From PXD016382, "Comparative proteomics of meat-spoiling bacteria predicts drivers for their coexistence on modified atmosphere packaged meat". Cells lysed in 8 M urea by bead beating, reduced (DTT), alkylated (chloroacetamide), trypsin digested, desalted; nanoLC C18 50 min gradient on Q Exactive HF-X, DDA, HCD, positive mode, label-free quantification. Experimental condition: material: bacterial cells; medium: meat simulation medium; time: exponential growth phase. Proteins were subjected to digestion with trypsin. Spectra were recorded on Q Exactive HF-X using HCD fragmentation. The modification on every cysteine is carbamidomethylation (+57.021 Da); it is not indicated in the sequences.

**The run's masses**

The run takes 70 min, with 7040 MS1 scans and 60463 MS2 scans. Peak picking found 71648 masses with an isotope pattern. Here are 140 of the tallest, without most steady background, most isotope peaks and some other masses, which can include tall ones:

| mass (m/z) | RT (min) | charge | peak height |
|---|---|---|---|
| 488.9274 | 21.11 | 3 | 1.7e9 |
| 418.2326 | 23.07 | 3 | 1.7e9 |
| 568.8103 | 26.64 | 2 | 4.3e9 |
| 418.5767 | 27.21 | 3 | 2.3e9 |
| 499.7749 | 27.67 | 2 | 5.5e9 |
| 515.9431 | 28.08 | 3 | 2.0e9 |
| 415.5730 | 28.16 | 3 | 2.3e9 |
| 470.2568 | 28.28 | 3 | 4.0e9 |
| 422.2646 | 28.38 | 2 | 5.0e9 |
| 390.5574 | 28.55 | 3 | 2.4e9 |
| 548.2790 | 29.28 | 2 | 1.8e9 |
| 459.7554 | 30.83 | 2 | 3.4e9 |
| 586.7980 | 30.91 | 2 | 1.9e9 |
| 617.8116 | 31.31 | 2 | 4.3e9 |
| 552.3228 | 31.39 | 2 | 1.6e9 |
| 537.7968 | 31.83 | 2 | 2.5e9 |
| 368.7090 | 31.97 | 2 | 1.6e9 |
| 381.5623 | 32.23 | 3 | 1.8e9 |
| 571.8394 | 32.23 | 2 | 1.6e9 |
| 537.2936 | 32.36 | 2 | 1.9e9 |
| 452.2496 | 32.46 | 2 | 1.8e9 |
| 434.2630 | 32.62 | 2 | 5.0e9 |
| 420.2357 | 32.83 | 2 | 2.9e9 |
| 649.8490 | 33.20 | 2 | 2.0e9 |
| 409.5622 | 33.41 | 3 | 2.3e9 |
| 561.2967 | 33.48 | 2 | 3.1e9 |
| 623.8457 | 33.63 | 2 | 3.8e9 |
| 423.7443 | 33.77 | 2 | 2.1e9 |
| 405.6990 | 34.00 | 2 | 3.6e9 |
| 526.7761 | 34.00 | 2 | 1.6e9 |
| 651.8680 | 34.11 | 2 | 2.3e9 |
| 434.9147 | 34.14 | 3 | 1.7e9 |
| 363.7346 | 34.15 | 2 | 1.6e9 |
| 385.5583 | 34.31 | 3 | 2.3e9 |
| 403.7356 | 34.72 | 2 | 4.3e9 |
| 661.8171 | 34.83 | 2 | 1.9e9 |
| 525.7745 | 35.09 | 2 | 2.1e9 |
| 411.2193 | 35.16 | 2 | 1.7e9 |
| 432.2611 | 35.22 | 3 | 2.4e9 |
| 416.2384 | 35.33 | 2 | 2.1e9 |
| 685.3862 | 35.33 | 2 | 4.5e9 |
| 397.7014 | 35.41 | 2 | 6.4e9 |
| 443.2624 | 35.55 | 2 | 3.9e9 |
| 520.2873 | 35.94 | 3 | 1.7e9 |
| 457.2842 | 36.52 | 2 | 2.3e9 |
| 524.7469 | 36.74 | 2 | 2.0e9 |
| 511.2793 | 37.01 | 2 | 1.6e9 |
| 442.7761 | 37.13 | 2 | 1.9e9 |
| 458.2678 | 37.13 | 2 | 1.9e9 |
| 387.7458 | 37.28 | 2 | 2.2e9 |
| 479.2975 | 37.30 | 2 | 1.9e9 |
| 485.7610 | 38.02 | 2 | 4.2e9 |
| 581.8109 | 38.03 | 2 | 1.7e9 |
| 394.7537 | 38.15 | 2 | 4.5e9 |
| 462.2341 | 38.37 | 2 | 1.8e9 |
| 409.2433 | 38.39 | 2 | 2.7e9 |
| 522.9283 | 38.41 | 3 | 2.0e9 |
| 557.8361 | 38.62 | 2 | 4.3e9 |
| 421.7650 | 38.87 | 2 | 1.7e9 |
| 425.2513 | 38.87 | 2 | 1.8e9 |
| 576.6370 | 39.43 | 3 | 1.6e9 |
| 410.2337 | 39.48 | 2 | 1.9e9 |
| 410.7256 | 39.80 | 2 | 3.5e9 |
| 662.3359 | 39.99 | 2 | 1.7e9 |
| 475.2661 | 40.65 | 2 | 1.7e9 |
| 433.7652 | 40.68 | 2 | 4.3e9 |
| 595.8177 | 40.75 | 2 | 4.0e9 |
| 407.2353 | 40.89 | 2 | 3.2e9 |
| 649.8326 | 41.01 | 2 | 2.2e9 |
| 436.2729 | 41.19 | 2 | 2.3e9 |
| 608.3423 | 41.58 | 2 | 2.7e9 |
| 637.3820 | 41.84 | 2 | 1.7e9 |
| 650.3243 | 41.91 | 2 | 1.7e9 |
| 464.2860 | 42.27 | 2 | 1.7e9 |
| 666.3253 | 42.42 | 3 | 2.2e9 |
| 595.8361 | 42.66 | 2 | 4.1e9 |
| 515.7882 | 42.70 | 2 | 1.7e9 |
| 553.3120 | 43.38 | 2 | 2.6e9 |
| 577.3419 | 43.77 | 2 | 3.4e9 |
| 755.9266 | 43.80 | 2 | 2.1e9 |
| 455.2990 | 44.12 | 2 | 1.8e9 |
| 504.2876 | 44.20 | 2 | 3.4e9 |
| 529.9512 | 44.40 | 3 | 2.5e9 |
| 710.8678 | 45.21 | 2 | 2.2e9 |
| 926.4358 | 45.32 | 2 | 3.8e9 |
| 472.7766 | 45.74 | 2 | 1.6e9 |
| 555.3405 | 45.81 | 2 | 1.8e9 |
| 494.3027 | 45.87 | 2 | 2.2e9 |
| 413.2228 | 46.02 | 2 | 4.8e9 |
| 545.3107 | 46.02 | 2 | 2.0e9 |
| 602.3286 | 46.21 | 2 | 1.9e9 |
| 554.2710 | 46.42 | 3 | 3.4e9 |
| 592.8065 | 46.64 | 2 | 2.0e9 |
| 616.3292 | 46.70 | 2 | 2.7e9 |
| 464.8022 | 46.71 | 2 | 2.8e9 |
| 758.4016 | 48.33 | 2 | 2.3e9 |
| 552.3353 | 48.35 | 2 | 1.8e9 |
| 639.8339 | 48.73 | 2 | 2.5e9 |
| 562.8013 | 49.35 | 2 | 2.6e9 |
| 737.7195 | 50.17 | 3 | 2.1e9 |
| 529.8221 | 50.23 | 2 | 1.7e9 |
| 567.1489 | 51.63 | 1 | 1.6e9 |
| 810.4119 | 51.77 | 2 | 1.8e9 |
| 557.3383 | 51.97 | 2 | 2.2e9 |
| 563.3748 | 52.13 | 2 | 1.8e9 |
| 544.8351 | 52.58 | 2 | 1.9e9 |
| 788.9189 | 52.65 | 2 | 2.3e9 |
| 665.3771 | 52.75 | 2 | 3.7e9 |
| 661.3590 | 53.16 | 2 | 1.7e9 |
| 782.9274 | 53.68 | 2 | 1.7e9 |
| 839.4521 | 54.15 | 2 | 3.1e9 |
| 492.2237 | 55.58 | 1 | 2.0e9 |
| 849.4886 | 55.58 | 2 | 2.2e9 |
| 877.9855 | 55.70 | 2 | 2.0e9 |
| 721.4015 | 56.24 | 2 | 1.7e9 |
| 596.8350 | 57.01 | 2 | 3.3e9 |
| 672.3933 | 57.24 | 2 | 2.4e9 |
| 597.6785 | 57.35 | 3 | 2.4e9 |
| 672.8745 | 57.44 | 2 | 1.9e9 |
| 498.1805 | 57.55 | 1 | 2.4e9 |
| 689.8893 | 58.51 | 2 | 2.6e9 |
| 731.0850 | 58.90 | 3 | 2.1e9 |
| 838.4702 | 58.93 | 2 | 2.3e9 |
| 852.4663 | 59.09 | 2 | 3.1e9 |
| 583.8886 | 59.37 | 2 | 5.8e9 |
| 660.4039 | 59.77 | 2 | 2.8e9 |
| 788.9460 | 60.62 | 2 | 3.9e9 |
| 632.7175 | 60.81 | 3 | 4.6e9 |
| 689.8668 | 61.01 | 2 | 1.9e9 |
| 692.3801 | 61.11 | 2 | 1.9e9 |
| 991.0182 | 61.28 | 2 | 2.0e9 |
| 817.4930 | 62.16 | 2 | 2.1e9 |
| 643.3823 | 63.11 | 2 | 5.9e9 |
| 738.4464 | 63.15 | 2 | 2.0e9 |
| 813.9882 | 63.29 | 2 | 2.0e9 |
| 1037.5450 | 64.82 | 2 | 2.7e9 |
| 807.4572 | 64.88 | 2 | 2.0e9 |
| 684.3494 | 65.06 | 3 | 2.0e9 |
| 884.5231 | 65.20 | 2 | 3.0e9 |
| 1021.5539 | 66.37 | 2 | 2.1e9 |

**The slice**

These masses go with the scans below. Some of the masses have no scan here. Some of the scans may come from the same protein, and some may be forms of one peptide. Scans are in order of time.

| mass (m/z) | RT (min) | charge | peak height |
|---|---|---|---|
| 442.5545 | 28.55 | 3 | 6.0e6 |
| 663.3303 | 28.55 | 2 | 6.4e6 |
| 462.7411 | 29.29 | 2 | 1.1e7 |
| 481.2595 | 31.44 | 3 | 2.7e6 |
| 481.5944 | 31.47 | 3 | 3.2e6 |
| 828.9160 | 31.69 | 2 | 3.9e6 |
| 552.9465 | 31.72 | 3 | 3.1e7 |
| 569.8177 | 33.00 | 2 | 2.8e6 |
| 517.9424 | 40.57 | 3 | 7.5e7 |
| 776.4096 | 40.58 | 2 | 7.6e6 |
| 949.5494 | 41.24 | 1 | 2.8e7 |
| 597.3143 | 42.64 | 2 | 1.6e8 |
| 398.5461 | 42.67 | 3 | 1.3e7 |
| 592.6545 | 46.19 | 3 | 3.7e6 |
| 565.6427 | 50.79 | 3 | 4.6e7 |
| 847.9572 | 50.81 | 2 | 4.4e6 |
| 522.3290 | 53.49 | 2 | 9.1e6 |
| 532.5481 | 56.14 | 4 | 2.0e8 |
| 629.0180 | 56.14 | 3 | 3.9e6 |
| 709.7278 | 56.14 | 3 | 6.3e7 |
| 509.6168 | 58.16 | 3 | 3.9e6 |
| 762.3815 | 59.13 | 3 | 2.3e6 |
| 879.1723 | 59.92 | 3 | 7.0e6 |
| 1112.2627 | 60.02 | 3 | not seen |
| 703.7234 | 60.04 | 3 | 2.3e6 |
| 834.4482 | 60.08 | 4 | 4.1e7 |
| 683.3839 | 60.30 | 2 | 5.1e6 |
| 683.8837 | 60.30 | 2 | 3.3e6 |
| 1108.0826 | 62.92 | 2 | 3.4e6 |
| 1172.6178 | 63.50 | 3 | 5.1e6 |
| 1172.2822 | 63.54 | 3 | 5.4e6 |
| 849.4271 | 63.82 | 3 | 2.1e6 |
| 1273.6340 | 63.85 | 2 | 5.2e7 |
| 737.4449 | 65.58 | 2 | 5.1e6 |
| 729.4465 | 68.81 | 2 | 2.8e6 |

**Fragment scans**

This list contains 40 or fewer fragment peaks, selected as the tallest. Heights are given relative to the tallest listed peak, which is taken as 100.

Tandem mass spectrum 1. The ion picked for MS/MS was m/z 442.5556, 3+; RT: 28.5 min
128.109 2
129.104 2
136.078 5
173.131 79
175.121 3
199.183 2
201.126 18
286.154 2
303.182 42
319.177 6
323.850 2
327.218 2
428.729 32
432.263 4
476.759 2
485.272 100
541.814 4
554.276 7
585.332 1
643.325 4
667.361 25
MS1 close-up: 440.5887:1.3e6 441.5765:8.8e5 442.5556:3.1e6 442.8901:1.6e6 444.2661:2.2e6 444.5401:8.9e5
Fragment assignments:
- 175.12: y1+
- 319.18: y3+
- 432.26: y4+
- 136.08: imm(Y)
Call: EKETQDYISGR - 0.90

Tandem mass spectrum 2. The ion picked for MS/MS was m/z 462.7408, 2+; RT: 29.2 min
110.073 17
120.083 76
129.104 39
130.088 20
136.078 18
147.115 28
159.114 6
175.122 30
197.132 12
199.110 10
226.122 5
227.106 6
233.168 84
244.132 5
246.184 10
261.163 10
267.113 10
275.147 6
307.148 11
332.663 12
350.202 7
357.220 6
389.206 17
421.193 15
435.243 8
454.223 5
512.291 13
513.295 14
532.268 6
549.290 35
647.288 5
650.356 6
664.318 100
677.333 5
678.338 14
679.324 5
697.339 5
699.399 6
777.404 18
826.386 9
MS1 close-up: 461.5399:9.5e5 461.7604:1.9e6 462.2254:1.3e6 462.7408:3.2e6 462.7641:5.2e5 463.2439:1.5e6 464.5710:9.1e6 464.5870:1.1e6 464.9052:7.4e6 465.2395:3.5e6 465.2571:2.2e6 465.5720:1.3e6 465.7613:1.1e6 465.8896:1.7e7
Fragment assignments:
- 175.12: y1+
- 421.19: y3+
- 549.29: y4+
- 275.15: y4++
- 664.32: y5+
- 332.66: y5++
- 777.40: y6+
- 389.21: y6++
- 261.16: b2+
- 532.27: y4-NH3+
- 647.29: y5-NH3+
- 244.13: b4-NH3++
- 233.17: a2+
- 454.22: precursor-NH3++
- 357.22: int IDK
- 120.08: imm(F)
Call: FIDKMDR - 0.99

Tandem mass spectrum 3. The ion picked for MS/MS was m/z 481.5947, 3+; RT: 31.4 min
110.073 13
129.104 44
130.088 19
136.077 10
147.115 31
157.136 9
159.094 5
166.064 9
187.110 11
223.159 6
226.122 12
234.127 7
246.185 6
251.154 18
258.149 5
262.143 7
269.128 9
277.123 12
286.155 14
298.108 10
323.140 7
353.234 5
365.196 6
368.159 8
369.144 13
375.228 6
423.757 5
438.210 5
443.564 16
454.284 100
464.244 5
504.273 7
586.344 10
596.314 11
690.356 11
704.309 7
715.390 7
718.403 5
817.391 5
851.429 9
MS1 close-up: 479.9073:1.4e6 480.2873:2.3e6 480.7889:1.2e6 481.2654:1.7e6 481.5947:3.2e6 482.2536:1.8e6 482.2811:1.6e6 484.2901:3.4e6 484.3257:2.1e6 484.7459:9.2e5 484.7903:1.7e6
Fragment assignments:
- 147.12: y1+
- 262.14: y2+
- 375.23: y3+
- 504.27: y4+
- 690.36: y5+
- 596.31: y10++
- 443.56: y11+++
- 251.15: b2+
- 129.10: y1-H2O+
- 130.09: y1-NH3+
- 223.16: a2+
- 110.07: imm(H)
- 159.09: imm(W)
Call: LHGTTNKWELDK selected as M+1 - 0.99

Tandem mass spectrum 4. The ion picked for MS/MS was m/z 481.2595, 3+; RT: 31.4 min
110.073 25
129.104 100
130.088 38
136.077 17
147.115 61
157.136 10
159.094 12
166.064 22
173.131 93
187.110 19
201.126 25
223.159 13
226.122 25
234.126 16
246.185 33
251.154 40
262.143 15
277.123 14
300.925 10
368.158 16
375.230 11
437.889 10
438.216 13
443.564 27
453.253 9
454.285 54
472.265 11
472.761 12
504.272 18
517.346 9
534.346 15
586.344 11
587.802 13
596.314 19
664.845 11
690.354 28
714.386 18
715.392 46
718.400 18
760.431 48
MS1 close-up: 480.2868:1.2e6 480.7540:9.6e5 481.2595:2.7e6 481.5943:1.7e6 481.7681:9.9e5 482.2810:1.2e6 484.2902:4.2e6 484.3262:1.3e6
Fragment assignments:
- 147.12: y1+
- 262.14: y2+
- 375.23: y3+
- 504.27: y4+
- 690.35: y5+
- 596.31: y10++
- 664.85: y11++
- 443.56: y11+++
- 251.15: b2+
- 129.10: y1-H2O+
- 130.09: y1-NH3+
- 587.80: y10-NH3++
- 223.16: a2+
- 110.07: imm(H)
- 159.09: imm(W)
Call: LHGTTNKWELDK - 0.99

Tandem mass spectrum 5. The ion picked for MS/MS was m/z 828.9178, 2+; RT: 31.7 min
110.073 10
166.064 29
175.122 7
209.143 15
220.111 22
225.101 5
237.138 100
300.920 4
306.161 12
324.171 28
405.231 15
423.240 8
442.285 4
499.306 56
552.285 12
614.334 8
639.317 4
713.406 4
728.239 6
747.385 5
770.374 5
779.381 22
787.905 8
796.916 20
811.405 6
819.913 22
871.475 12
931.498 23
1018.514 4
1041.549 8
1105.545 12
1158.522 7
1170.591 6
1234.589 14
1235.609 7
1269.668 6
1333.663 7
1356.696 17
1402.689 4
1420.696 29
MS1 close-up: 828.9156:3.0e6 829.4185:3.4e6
Fragment assignments:
- 175.12: y1+
- 442.29: y4+
- 499.31: y5+
- 614.33: y6+
- 713.41: y7+
- 871.48: y9+
- 1018.51: y10+
- 1105.55: y11+
- 1234.59: y12+
- 1333.66: y13+
- 1420.70: y14+
- 779.38: y15++
- 237.14: b2+
- 324.17: b3+
- 423.24: b4+
- 552.29: b5+
- 639.32: b6+
- 1158.52: b11+
- 1041.55: y11-CH4SO+
- 1170.59: y12-CH4SO+
- 1269.67: y13-CH4SO+
- 1356.70: y14-CH4SO+
- 1402.69: y14-H2O+
- 747.39: y15-CH4SO++
- 770.37: y15-H2O++
- 306.16: b3-H2O+
- 405.23: b4-H2O+
- 209.14: a2+
- 796.92: precursor-CH4SO++
- 819.91: precursor-H2O++
- 225.10: int HS
- 110.07: imm(H)
Call: VHSVESM[Oxidation]GTVDGPGIR - 0.99

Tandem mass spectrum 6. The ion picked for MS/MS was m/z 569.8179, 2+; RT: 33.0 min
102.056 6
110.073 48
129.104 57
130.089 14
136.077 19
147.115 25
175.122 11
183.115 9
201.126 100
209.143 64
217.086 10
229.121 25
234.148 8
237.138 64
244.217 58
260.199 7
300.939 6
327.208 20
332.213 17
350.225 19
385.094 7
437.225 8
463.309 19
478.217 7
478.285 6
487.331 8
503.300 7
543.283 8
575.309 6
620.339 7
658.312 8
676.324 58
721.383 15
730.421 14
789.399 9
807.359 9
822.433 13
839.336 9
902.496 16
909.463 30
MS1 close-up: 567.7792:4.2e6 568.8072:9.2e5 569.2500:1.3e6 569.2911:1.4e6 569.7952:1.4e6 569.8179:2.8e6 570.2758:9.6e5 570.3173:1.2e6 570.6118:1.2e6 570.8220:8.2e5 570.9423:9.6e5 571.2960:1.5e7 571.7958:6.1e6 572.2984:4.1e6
Fragment assignments:
- 478.22: y4+
- 676.32: y6+
- 902.50: y8+
- 237.14: b2+
- 350.23: b3+
- 463.31: b4+
- 503.30: b9++
- 658.31: y6-H2O+
- 332.21: b3-H2O+
- 209.14: a2+
- 327.21: int PTK
- 543.28: int PTKTD
- 110.07: imm(H)
Call: HVLIPTKTDD - 0.99

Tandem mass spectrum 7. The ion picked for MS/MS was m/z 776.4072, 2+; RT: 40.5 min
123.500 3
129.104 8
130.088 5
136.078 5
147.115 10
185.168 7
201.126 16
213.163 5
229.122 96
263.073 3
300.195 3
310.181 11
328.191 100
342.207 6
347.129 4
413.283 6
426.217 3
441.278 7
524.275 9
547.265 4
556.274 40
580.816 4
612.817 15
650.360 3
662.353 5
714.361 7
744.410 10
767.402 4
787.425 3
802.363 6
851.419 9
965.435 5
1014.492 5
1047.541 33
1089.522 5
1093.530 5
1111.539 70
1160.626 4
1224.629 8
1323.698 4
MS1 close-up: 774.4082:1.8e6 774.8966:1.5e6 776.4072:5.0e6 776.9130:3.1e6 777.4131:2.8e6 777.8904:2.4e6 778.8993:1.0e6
Fragment assignments:
- 147.12: y1+
- 310.18: y2+
- 714.36: y6+
- 851.42: y7+
- 426.22: y7++
- 1014.49: y8+
- 1111.54: y9+
- 556.27: y9++
- 1224.63: y10+
- 612.82: y10++
- 1323.70: y11+
- 662.35: y11++
- 229.12: b2+
- 328.19: b3+
- 441.28: b4+
- 129.10: y1-H2O+
- 130.09: y1-NH3+
- 650.36: y6-CH4SO+
- 787.43: y7-CH4SO+
- 1047.54: y9-CH4SO+
- 1093.53: y9-H2O+
- 524.28: y9-CH4SO++
- 547.27: y9-H2O++
- 1160.63: y10-CH4SO+
- 580.82: y10-CH4SO++
- 201.13: a2+
- 300.20: a3+
- 413.28: a4+
- 744.41: precursor-CH4SO++
- 767.40: precursor-H2O++
- 185.17: int VL-CO
- 213.16: int VL
- 342.21: int EVL
- 136.08: imm(Y)
Call: VEVLPYHTM[Oxidation]GVYK - 0.99

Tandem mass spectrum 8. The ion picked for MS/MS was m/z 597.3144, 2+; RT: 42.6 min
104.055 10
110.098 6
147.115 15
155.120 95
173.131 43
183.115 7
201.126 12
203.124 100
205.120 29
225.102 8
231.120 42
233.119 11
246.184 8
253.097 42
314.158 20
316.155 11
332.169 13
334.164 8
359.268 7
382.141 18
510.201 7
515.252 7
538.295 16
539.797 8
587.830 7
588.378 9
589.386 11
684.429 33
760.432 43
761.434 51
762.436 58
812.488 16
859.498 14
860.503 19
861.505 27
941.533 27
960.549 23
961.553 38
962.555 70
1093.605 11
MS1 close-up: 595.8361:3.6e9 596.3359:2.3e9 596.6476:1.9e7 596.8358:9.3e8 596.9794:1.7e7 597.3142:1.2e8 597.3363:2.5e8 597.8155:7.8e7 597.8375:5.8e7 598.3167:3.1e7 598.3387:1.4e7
Fragment assignments:
- 684.43: y5+
- 812.49: y6+
- 941.53: y7+
- 539.80: y8++
- 253.10: b2+
- 382.14: b3+
- 510.20: b4+
- 225.10: a2+
Call: DHEQPIWIR - 0.99
Apparently also in the isolation window: VMTVGDTQLVK, charge 2, m/z 595.84; its peaks: y1+ 147.12, b2+ 231.12, y2+ 246.18, b3+ 332.17, y3+ 359.27, y5+ 588.38, y7+ 760.43, y8+ 859.50, y9+ 960.55

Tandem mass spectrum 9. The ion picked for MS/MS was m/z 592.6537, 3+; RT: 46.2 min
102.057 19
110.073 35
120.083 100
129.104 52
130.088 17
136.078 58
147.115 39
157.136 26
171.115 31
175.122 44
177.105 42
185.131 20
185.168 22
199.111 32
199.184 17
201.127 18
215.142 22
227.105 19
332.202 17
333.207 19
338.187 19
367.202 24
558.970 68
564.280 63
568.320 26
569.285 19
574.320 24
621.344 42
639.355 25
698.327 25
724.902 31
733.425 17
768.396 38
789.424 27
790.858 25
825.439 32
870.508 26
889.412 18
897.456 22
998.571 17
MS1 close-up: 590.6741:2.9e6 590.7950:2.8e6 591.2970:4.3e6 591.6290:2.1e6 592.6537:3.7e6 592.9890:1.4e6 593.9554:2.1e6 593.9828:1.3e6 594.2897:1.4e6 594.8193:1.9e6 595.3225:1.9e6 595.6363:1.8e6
Fragment assignments: no assignments
Call: no reliable match

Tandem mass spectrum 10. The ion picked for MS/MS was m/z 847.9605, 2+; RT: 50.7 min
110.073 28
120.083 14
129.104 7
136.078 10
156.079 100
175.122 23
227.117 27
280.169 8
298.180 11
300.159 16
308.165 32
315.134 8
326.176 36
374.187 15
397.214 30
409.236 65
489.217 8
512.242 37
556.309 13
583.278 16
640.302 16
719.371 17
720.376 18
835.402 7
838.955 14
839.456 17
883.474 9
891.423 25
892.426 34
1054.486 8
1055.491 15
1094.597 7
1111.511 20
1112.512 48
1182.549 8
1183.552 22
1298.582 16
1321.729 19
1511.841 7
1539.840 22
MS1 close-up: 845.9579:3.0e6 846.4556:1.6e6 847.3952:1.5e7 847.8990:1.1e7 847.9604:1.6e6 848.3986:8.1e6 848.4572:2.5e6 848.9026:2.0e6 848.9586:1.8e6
Fragment assignments:
- 156.08: y1+
- 227.12: y2+
- 374.19: y3+
- 489.22: y4+
- 883.47: b8+
- 1321.73: b12+
- 1539.84: b14+
- 326.18: b3-H2O+
- 1511.84: a14+
- 838.96: precursor-H2O++
- 110.07: imm(H)
- 120.08: imm(F)
- 839.46: precursor-H2O++ isotope
Call: ELTTRPNAPILDFAH - 0.90

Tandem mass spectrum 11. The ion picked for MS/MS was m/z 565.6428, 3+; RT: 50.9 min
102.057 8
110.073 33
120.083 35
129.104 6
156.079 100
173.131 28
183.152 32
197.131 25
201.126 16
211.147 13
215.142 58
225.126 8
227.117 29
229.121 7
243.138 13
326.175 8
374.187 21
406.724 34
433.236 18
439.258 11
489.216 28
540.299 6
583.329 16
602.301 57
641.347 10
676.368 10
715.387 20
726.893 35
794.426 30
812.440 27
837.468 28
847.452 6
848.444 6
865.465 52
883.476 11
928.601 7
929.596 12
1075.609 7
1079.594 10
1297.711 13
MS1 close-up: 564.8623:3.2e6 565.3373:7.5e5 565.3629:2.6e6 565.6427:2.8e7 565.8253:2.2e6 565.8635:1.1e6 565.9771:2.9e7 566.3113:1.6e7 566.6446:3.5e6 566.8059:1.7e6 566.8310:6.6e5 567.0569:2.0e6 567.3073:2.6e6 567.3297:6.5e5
The same neutral mass as scan 10, in a different charge state and at about the same time. Shared peaks include scan 10's b8+, y1+, y2+, y3+ and y4+.
Fragment assignments:
- 156.08: y1+
- 227.12: y2+
- 374.19: y3+
- 489.22: y4+
- 602.30: y5+
- 715.39: y6+
- 676.37: y12++
- 726.89: y13++
- 243.14: b2+
- 812.44: b7+
- 406.72: b7++
- 883.48: b8+
- 225.13: b2-H2O+
- 326.18: b3-H2O+
- 583.33: b5-H2O+
- 794.43: b7-H2O+
- 865.47: b8-H2O+
- 433.24: b8-H2O++
- 1075.61: b10-H2O+
- 102.06: a1+
- 215.14: a2+
- 183.15: int PI-CO
- 201.13: int LD-CO
- 211.15: int PI
- 229.12: int LD
- 439.26: int PILD
- 110.07: imm(H)
- 120.08: imm(F)
Call: ELTTRPNAPILDFAH - 0.99

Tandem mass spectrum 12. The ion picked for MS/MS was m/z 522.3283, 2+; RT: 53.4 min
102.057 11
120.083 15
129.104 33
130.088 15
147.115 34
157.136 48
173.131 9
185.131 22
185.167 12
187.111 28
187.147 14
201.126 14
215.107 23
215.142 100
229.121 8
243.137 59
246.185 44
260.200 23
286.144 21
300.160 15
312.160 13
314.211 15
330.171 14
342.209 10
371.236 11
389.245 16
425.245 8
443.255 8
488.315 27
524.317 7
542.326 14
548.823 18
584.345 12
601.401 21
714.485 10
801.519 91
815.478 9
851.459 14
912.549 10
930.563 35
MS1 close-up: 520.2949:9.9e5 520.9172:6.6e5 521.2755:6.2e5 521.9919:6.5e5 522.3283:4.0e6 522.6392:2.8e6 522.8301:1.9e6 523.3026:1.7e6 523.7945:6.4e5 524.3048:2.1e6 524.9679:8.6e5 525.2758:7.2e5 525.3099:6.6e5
Fragment assignments:
- 147.12: y1+
- 260.20: y2+
- 389.25: y3+
- 488.32: y4+
- 601.40: y5+
- 714.49: y6+
- 801.52: y7+
- 930.56: y8+
- 243.14: b2+
- 330.17: b3+
- 443.26: b4+
- 129.10: y1-H2O+
- 130.09: y1-NH3+
- 371.24: y3-H2O+
- 912.55: y8-H2O+
- 312.16: b3-H2O+
- 425.25: b4-H2O+
- 215.14: a2+
- 173.13: int SL-CO
- 201.13: int SL
- 229.12: int VE
- 314.21: int SLI
- 342.21: int IVE
- 102.06: imm(E)
Call: IESLIVELK - 0.99

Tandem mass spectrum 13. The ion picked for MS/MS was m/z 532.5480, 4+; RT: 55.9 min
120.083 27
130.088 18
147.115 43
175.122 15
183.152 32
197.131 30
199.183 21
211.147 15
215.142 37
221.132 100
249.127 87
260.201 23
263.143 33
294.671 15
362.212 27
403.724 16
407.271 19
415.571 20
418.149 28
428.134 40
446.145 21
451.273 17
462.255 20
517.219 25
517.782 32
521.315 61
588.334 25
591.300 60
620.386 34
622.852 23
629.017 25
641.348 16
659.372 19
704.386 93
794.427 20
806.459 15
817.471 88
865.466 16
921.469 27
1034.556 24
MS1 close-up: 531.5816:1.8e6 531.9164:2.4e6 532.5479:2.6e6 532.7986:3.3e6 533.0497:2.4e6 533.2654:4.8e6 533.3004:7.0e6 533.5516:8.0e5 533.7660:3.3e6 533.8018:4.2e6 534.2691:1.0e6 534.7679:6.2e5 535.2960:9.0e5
Relative to scan 11, this peptide measures about 432.26 Da heavier. Shifted by that mass: scan 11's y1+ to 588.33 (y4+ here), y2+ to 659.37 (y5+ here), y4+ to 921.47 (y7+ here), y5+ to 1034.56 (y8+ here).
Fragment assignments:
- 175.12: y1+
- 451.27: y3+
- 588.33: y4+
- 294.67: y4++
- 659.37: y5+
- 403.72: y6++
- 921.47: y7+
- 1034.56: y8+
- 517.78: y8++
- 622.85: y10++
- 415.57: y10+++
- 629.02: y16+++
- 794.43: b7-H2O+
- 865.47: b8-H2O+
- 215.14: a2+
- 120.08: imm(F)
Call: ELTTRPNAPILDFAHYLR - 0.99
Apparently also in the isolation window: TFIIEVMGR, charge 2, m/z 533.30; its peaks: b2+ 249.13, b3+ 362.21, y4+ 462.26, y5+ 591.30, y6+ 704.39, y7+ 817.47

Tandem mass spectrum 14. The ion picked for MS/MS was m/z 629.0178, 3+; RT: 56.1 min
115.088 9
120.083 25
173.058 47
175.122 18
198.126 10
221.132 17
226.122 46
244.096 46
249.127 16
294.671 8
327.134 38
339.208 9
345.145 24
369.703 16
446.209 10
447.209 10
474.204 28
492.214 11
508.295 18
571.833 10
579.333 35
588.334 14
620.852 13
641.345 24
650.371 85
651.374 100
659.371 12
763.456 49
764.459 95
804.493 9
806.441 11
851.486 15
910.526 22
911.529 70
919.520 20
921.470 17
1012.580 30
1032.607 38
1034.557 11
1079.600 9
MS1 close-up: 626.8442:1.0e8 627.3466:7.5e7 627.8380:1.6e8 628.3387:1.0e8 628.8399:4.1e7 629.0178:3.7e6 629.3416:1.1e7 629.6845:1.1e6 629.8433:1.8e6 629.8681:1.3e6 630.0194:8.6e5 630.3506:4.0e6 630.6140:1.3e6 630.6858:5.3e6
Against scan 13, the neutral mass is about 242.13 Da lighter. The two peak together, so the shorter may have broken off the longer in the ion source. The peaks in common include scan 13's y1+, y4+, y4++, y5+, y7+ and y8+.
Fragment assignments:
- 175.12: y1+
- 588.33: y4+
- 294.67: y4++
- 659.37: y5+
- 806.44: y6+
- 921.47: y7+
- 1034.56: y8+
- 641.35: b6+
- 369.70: b7++
- 851.49: b8+
- 1079.60: b10+
- 120.08: imm(F)
Call: TTRPNAPILDFAHYLR - 0.99

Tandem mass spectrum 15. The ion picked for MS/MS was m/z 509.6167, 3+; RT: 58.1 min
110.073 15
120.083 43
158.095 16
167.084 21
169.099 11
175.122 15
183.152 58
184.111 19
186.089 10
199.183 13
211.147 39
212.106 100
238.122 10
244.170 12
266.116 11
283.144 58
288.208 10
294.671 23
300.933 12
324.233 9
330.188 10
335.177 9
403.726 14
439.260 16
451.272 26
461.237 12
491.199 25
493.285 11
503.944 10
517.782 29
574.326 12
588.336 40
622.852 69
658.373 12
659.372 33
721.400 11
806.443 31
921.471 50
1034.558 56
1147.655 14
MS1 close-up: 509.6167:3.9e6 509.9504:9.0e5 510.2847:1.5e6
Compared with scan 14, this peptide measures about 358.20 Da lighter. The peaks in common include scan 14's y1+, y4+, y4++, y5+, y6+, y7+ and y8+. Shifted by that mass: that scan's b6+ to 283.14 (b3+ here), b8+ to 493.29 (b5+ here), b10+ to 721.40 (b7+ here).
Fragment assignments:
- 175.12: y1+
- 288.21: y2+
- 451.27: y3+
- 588.34: y4+
- 294.67: y4++
- 659.37: y5+
- 330.19: y5++
- 806.44: y6+
- 403.73: y6++
- 921.47: y7+
- 461.24: y7++
- 1034.56: y8+
- 517.78: y8++
- 574.33: y9++
- 622.85: y10++
- 658.37: y11++
- 212.11: b2+
- 283.14: b3+
- 493.29: b5+
- 721.40: b7+
- 158.10: y1-NH3+
- 266.12: b3-NH3+
- 184.11: a2+
- 503.94: precursor-NH3+++
- 169.10: int AP
- 183.15: int PI-CO
- 186.09: int NA
- 211.15: int PI
- 324.23: int PIL
- 439.26: int PILD
- 110.07: imm(H)
- 120.08: imm(F)
Call: PNAPILDFAHYLR - 0.99

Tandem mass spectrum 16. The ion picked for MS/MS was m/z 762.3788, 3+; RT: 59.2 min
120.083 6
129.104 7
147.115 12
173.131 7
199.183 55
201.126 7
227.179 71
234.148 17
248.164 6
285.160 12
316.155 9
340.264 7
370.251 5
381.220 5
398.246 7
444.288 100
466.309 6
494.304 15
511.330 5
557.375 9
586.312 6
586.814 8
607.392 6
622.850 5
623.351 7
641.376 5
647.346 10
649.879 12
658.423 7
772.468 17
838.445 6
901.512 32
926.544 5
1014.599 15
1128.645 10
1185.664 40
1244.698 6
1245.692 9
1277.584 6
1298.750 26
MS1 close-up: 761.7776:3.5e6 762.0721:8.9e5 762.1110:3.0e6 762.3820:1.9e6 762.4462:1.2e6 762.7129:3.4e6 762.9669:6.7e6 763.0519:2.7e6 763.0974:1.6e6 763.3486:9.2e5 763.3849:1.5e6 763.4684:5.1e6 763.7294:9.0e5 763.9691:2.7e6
Fragment assignments:
- 147.12: y1+
- 248.16: y2+
- 1277.58: y11+
- 201.13: b2+
- 316.16: b3+
- 129.10: y1-H2O+
- 173.13: a2+
- 120.08: imm(F)
Call: ISDLTAFFLN[Deamidated]GHVVEYDDTK - 0.50

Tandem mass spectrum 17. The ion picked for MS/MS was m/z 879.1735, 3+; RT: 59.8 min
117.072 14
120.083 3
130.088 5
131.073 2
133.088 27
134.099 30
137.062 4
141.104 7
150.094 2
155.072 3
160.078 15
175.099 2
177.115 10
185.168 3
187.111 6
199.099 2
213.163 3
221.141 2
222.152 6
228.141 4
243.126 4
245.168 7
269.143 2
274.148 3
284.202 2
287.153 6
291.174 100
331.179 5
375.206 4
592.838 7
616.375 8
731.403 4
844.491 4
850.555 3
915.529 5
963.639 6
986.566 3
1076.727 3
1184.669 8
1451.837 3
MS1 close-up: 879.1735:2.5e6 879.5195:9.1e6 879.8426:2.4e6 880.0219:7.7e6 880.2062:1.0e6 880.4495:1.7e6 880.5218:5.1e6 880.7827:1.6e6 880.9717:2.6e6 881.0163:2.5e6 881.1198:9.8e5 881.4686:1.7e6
Fragment assignments:
- 616.38: y6+
- 731.40: y7+
- 844.49: y8+
- 915.53: y9+
- 986.57: y10+
- 1184.67: y12+
- 592.84: y12++
- 213.16: b2+
- 284.20: b3+
- 850.56: b8+
- 963.64: b9+
- 1076.73: b10+
- 1451.84: b13+
- 130.09: y1-NH3+
- 185.17: a2+
Call: VLAVKPEIILMDEPTAALDPISTAK - 0.90

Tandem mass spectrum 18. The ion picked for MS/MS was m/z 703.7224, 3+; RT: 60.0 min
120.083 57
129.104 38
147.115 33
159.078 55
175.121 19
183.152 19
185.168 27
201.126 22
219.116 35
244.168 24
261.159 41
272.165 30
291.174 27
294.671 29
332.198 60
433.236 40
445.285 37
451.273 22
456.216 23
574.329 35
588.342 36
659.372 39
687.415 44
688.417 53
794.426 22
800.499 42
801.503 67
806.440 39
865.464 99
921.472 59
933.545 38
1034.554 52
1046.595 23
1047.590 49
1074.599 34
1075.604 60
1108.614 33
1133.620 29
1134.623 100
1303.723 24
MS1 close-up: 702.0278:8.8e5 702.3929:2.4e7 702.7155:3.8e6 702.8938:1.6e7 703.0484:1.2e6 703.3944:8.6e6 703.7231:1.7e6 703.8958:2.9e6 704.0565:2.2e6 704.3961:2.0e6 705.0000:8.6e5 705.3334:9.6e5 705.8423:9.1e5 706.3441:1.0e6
Fragment assignments:
- 175.12: y1+
- 451.27: y3+
- 294.67: y4++
- 659.37: y5+
- 806.44: y6+
- 921.47: y7+
- 1034.55: y8+
- 574.33: y9++
- 794.43: b7+
- 865.46: b8+
- 433.24: b8++
- 1075.60: b10+
- 1303.72: b12+
- 120.08: imm(F)
Call: ELT[Dehydrated]TRPNAPILDFAHYLR - 0.35; or ELTT[Dehydrated]RPNAPILDFAHYLR - 0.35; or E[Dehydrated]LTTRPNAPILDFAHYLR - 0.15

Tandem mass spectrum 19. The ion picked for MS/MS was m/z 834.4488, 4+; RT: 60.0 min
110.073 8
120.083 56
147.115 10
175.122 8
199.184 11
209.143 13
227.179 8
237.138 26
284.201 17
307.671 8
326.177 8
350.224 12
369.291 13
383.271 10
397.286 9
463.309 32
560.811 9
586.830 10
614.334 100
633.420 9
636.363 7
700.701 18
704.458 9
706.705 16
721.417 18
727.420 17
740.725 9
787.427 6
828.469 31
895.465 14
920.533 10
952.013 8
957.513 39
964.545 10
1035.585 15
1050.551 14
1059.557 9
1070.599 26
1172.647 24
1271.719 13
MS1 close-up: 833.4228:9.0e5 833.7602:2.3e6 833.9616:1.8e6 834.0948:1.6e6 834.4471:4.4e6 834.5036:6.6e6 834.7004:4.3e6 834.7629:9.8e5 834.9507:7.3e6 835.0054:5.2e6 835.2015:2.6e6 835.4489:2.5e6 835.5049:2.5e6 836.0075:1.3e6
Against scan 6, the neutral mass is about 2196.14 Da heavier. Shared peaks include scan 6's b2+, b3+ and b4+.
Fragment assignments:
- 175.12: y1+
- 614.33: y5+
- 307.67: y5++
- 727.42: y6+
- 828.47: y7+
- 957.51: y8+
- 1070.60: y9+
- 237.14: b2+
- 350.22: b3+
- 463.31: b4+
- 560.81: b10++
- 787.43: b14++
- 895.47: b16++
- 952.01: b17++
- 1059.56: b19++
- 706.71: b19+++
- 1050.55: b19-H2O++
- 209.14: a2+
- 110.07: imm(H)
- 120.08: imm(F)
Call: HVLIPTKTDDPQDLTDLNTFIETLPNVER - 0.99
Apparently also in the isolation window: LIGIVHALEVSEFIK, charge 2, m/z 834.50; its peaks: y1+ 147.12, b2+ 227.18, b3+ 284.20, b4+ 397.29, b6+ 633.42, b7+ 704.46, y8+ 964.55, y9+ 1035.59, y10+ 1172.65, y11+ 1271.72

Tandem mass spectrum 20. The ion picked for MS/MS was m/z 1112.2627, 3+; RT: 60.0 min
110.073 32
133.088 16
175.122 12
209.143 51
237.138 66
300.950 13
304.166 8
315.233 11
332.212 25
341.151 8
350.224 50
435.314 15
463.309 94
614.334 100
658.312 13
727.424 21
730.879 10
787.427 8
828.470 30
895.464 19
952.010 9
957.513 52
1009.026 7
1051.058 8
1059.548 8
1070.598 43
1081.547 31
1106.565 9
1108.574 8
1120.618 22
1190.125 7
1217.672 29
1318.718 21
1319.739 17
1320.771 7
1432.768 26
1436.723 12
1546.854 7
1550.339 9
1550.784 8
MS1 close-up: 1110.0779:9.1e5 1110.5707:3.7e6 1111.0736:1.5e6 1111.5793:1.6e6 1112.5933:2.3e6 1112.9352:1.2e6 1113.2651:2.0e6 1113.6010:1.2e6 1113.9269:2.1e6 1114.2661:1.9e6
The same neutral mass as scan 19, in a different charge state and at about the same time. Shared peaks include that scan's b17++, b19++, y1+, y5+, y6+, y7+, y8+ and y9+.
Fragment assignments:
- 175.12: y1+
- 304.17: y2+
- 614.33: y5+
- 727.42: y6+
- 828.47: y7+
- 957.51: y8+
- 1070.60: y9+
- 1318.72: y11+
- 1432.77: y12+
- 1436.72: y25++
- 237.14: b2+
- 350.22: b3+
- 463.31: b4+
- 1120.62: b10+
- 1217.67: b11+
- 730.88: b13++
- 787.43: b14++
- 895.46: b16++
- 952.01: b17++
- 1009.03: b18++
- 1059.55: b19++
- 332.21: b3-H2O+
- 209.14: a2+
- 435.31: a4+
- 341.15: int DPQ
- 658.31: int PTKTDD
- 110.07: imm(H)
Call: HVLIPTKTDDPQDLTDLNTFIETLPNVER - 0.99

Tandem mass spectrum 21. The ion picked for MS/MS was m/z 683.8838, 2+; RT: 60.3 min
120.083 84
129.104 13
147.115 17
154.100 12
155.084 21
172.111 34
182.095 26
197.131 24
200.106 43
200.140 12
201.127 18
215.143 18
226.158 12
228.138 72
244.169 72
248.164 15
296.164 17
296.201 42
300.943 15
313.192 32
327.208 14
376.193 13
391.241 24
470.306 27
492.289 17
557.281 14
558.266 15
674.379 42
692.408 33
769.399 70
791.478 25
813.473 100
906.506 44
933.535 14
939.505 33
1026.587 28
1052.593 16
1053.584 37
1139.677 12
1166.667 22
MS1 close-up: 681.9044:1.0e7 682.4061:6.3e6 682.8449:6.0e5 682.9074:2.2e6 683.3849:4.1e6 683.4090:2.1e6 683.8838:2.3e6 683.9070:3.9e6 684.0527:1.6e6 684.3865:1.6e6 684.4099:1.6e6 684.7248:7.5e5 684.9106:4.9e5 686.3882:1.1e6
Fragment assignments:
- 147.12: y1+
- 244.17: y2+
- 391.24: y3+
- 492.29: y4+
- 692.41: y6+
- 791.48: y7+
- 906.51: y8+
- 1053.58: y9+
- 1166.67: y10+
- 200.11: b2+
- 313.19: b3+
- 129.10: y1-H2O+
- 226.16: y2-H2O+
- 182.10: b2-H2O+
- 296.16: b3-NH3+
- 557.28: b5-H2O+
- 558.27: b5-NH3+
- 172.11: a2+
- 674.38: precursor-H2O++
- 197.13: int LT-H2O
- 201.13: int SL
- 215.14: int LT
- 376.19: int LFD
- 120.08: imm(F)
Call: QALFDVSLTFPK selected as M+1 - 0.99

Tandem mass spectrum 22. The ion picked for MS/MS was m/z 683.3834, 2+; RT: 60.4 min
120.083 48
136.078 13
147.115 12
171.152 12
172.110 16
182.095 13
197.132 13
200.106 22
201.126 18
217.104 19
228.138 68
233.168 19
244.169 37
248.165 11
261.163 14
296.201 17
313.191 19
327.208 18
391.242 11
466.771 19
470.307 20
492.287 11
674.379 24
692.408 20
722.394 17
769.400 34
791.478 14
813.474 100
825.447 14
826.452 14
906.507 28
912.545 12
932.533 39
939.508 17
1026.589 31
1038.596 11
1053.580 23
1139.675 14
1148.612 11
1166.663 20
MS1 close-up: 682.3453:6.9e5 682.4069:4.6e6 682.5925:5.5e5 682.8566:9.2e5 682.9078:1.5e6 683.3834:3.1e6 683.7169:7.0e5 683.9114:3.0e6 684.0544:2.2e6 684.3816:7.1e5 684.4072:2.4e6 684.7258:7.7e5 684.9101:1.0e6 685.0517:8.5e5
Fragment assignments:
- 147.12: y1+
- 244.17: y2+
- 391.24: y3+
- 492.29: y4+
- 692.41: y6+
- 791.48: y7+
- 906.51: y8+
- 1053.58: y9+
- 1166.66: y10+
- 200.11: b2+
- 313.19: b3+
- 182.10: b2-H2O+
- 172.11: a2+
- 674.38: precursor-H2O++
- 120.08: imm(F)
Call: QALFDVSLTFPK - 0.99
Apparently also in the isolation window: LNINVPEIWIR, charge 2, m/z 683.91; its peaks: b2+ 228.14, y6+ 813.47, y7+ 912.55, y8+ 1026.59, y9+ 1139.68

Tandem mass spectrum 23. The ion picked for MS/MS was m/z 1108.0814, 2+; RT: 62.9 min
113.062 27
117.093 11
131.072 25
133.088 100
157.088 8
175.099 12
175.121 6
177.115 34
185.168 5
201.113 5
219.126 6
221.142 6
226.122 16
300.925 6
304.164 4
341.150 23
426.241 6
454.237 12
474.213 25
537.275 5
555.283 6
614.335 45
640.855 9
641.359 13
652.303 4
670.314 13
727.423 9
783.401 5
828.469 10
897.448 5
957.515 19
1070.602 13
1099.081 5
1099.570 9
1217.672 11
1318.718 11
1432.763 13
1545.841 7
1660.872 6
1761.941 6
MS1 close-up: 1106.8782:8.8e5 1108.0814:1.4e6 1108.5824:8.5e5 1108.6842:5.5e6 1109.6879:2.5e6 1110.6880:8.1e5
Against scan 19, this peptide measures about 1119.62 Da lighter. The peaks in common include that scan's y1+, y5+, y6+, y7+, y8+ and y9+.
Fragment assignments:
- 175.12: y1+
- 304.16: y2+
- 614.34: y5+
- 727.42: y6+
- 828.47: y7+
- 957.52: y8+
- 1070.60: y9+
- 1217.67: y10+
- 1318.72: y11+
- 1432.76: y12+
- 1545.84: y13+
- 1660.87: y14+
- 1761.94: y15+
- 226.12: b2+
- 341.15: b3+
- 454.24: b4+
- 555.28: b5+
- 670.31: b6+
- 783.40: b7+
- 897.45: b8+
- 537.28: b5-H2O+
- 652.30: b6-H2O+
- 426.24: a4+
- 1099.08: precursor-H2O++
- 1099.57: precursor-NH3++
Call: PQDLTDLNTFIETLPNVER - 0.99

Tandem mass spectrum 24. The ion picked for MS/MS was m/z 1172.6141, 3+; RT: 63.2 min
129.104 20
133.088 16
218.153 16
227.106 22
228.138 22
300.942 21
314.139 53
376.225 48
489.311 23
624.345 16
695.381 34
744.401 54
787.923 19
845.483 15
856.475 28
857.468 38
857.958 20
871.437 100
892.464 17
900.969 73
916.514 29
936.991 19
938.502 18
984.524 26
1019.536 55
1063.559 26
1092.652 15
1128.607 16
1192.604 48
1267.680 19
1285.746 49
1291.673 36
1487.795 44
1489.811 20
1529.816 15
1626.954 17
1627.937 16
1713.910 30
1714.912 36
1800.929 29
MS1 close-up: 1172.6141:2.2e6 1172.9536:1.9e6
Fragment assignments:
- 218.15: y2+
- 376.23: y4+
- 489.31: y5+
- 845.48: y8+
- 916.51: y9+
- 1063.56: y10+
- 1192.60: y11+
- 1291.67: y12+
- 1487.80: y14+
- 744.40: y14++
- 787.92: y15++
- 1800.93: y17+
- 900.97: y17++
- 856.48: b7+
- 1019.54: b8+
- 1713.91: b15+
- 129.10: y1-H2O+
- 1128.61: y11-CH4SO+
- 227.11: int PE
- 228.14: int IN
- 314.14: int PES
- 624.35: int PLEGIN
- 1714.91: b15+ isotope
Call: WKELGLEYPLEGINAPESPVVEM[Oxidation]ANELLGTAK selected as M+2 - 0.70; or WKELGLEYPLEGIN[Deamidated]APESPVVEM[Oxidation]ANELLGTAK selected as M+1 - 0.20

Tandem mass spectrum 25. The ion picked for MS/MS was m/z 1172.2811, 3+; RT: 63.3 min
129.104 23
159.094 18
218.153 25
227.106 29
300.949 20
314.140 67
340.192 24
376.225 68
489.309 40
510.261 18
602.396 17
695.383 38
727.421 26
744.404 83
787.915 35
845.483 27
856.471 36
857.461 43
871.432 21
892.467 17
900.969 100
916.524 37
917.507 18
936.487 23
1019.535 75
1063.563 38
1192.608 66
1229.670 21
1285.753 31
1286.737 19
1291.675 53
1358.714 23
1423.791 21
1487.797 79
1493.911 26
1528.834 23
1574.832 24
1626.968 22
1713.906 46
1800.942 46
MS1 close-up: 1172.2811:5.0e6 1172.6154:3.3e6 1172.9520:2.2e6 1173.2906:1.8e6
Fragment assignments:
- 218.15: y2+
- 376.23: y4+
- 489.31: y5+
- 602.40: y6+
- 845.48: y8+
- 916.52: y9+
- 1063.56: y10+
- 1192.61: y11+
- 1291.68: y12+
- 1487.80: y14+
- 744.40: y14++
- 1574.83: y15+
- 787.92: y15++
- 1800.94: y17+
- 900.97: y17++
- 936.49: y18++
- 727.42: b6+
- 856.47: b7+
- 1019.54: b8+
- 1229.67: b10+
- 1358.71: b11+
- 1528.83: b13+
- 1713.91: b15+
- 857.46: b15++
- 129.10: y1-H2O+
- 1423.79: y14-CH4SO+
- 227.11: int PE
- 314.14: int PES
- 340.19: int PLE
- 510.26: int PESPV
- 159.09: imm(W)
Call: WKELGLEYPLEGINAPESPVVEM[Oxidation]ANELLGTAK selected as M+1 - 0.99

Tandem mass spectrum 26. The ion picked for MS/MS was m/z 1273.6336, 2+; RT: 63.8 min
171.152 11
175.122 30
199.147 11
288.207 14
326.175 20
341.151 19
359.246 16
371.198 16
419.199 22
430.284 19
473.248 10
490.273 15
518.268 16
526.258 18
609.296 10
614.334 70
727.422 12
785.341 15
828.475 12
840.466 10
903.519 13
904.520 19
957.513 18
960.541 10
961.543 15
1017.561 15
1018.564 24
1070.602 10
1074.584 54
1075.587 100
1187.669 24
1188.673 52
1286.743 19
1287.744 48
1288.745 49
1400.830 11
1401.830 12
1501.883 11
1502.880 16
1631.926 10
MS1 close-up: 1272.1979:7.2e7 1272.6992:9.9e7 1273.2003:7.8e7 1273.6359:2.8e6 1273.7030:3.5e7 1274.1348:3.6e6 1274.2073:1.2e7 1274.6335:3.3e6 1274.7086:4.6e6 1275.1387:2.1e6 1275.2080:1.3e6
Compared with scan 23, this peptide measures about 331.10 Da heavier. Recurring here: that scan's y1+, y5+, y6+, y7+, y8+ and y9+. Shifted by that mass: that scan's b4+ to 785.34 (b7+ here).
Fragment assignments:
- 175.12: y1+
- 614.33: y5+
- 727.42: y6+
- 828.48: y7+
- 957.51: y8+
- 1070.60: y9+
- 785.34: b7+
Call: TDDPQDLTDLNTFIETLPNVER - 0.90

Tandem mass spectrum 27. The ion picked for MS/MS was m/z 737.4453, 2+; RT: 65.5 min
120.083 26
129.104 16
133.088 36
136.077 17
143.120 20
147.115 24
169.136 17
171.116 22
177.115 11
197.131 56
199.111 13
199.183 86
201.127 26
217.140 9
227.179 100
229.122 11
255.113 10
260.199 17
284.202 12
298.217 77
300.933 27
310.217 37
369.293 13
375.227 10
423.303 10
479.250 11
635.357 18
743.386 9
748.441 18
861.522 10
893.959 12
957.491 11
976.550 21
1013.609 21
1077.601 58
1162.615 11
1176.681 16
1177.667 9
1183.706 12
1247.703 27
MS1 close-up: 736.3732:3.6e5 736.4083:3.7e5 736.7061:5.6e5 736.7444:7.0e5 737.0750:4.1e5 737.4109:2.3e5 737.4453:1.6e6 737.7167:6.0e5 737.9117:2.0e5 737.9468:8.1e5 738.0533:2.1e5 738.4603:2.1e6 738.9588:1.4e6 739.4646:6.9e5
Fragment assignments:
- 147.12: y1+
- 260.20: y2+
- 375.23: y3+
- 635.36: y5+
- 748.44: y6+
- 861.52: y7+
- 976.55: y8+
- 1077.60: y9+
- 1176.68: y10+
- 1247.70: y11+
- 227.18: b2+
- 298.22: b3+
- 129.10: y1-H2O+
- 1183.71: y11-CH4SO+
- 199.18: a2+
- 143.12: int AV-CO
- 171.12: int AV
- 201.13: int VT
- 229.12: int DL
- 284.20: int LAV
Call: LLAVTDLIM[Oxidation]LDIK - 0.99

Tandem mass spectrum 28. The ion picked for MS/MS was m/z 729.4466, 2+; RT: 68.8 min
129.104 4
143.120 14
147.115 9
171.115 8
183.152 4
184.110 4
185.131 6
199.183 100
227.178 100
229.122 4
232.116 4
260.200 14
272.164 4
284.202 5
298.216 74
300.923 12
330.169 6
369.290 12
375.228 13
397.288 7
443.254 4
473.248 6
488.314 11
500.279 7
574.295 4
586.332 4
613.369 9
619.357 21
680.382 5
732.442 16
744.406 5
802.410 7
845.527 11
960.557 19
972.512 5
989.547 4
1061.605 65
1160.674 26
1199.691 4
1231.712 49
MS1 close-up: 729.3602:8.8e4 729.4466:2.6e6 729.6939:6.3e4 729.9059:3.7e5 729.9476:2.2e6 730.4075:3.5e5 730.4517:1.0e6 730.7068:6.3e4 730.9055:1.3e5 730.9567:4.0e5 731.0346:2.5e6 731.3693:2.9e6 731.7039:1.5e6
Against scan 27, the neutral mass is about 16.00 Da lighter. Shared peaks include that scan's b2+, b3+, y1+, y2+ and y3+. Shifted by that mass: scan 27's y5+ to 619.36, y6+ to 732.44, y7+ to 845.53, y8+ to 960.56, y9+ to 1061.61.
Fragment assignments:
- 147.12: y1+
- 260.20: y2+
- 375.23: y3+
- 488.31: y4+
- 619.36: y5+
- 732.44: y6+
- 845.53: y7+
- 960.56: y8+
- 1061.61: y9+
- 1160.67: y10+
- 1231.71: y11+
- 227.18: b2+
- 298.22: b3+
- 397.29: b4+
- 613.37: b6+
- 129.10: y1-H2O+
- 199.18: a2+
- 369.29: a4+
- 143.12: int AV-CO
- 171.12: int AV
- 185.13: int LA
- 229.12: int DL
- 272.16: int AVT
- 284.20: int LAV
- 330.17: int TDL
- 443.25: int TDLI
- 473.25: int DLIM
Call: LLAVTDLIMLDIK - 0.99

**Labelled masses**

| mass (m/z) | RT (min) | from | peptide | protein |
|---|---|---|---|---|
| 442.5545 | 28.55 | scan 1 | EKETQDYISGR | pstB |
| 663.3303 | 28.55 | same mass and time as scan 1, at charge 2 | EKETQDYISGR | pstB |
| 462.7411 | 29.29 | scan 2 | FIDKMDR | pflA |
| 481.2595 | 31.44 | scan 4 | LHGTTNKWELDK | pstB |
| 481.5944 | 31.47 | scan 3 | LHGTTNKWELDK selected as M+1 | pstB |
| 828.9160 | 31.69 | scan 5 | VHSVESM[Oxidation]GTVDGPGIR | pflA |
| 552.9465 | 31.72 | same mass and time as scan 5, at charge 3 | VHSVESM[Oxidation]GTVDGPGIR | pflA |
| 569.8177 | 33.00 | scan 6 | HVLIPTKTDD | pflA |
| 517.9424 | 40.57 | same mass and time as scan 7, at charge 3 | VEVLPYHTM[Oxidation]GVYK | pflA |
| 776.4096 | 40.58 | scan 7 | VEVLPYHTM[Oxidation]GVYK | pflA |
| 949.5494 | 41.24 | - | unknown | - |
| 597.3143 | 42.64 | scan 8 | DHEQPIWIR | pflA |
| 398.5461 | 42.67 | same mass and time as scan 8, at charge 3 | DHEQPIWIR | pflA |
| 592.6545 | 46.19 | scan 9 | unknown | - |
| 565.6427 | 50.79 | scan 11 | ELTTRPNAPILDFAH | pflA |
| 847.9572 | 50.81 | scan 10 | ELTTRPNAPILDFAH | pflA |
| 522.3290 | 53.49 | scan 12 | IESLIVELK | pstB |
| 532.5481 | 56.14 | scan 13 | ELTTRPNAPILDFAHYLR | pflA |
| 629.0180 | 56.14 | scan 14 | TTRPNAPILDFAHYLR | pflA |
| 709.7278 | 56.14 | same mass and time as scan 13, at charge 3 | ELTTRPNAPILDFAHYLR | pflA |
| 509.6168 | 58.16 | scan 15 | PNAPILDFAHYLR | pflA |
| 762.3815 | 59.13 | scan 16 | ISDLTAFFLN[Deamidated]GHVVEYDDTK (uncertain) | pstB, if the peptide is right |
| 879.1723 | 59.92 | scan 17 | VLAVKPEIILMDEPTAALDPISTAK | pstB |
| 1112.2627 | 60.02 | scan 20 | HVLIPTKTDDPQDLTDLNTFIETLPNVER | pflA |
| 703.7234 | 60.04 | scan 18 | ELT[Dehydrated]TRPNAPILDFAHYLR (site uncertain) | pflA |
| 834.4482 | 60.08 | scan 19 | HVLIPTKTDDPQDLTDLNTFIETLPNVER | pflA |
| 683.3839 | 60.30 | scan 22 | QALFDVSLTFPK | pstB |
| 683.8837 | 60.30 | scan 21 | QALFDVSLTFPK selected as M+1 | pstB |
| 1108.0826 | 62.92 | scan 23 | PQDLTDLNTFIETLPNVER | pflA |
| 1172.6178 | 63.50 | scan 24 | WKELGLEYPLEGINAPESPVVEM[Oxidation]ANELLGTAK selected as M+2 (uncertain) | pflA |
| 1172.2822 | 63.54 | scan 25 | WKELGLEYPLEGINAPESPVVEM[Oxidation]ANELLGTAK selected as M+1 | pflA |
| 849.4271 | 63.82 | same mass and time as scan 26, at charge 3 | TDDPQDLTDLNTFIETLPNVER | pflA |
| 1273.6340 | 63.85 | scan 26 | TDDPQDLTDLNTFIETLPNVER | pflA |
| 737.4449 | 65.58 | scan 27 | LLAVTDLIM[Oxidation]LDIK | pflA |
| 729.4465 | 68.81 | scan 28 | LLAVTDLIMLDIK | pflA |

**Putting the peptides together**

- Scans 1, 3, 4, 12, 17, 21 and 22: 5 peptides of Phosphate ABC transporter (ATP-binding protein) (pstB, A0A1D2K0S1). These scans cover residues 17-28, 110-121, 160-193 and 238-248 of its 250 residues. Scan 16 may belong here too.
- Scans 2, 5, 6, 7, 8, 10, 11, 13, 14, 15, 18, 19, 20, 23, 24, 25, 26, 27 and 28: 14 peptides of Pyruvate formate-lyase-activating enzyme (pflA, A0A1D2L398). These scans cover residues 9-24, 119-138 and 147-247 of its 249 residues.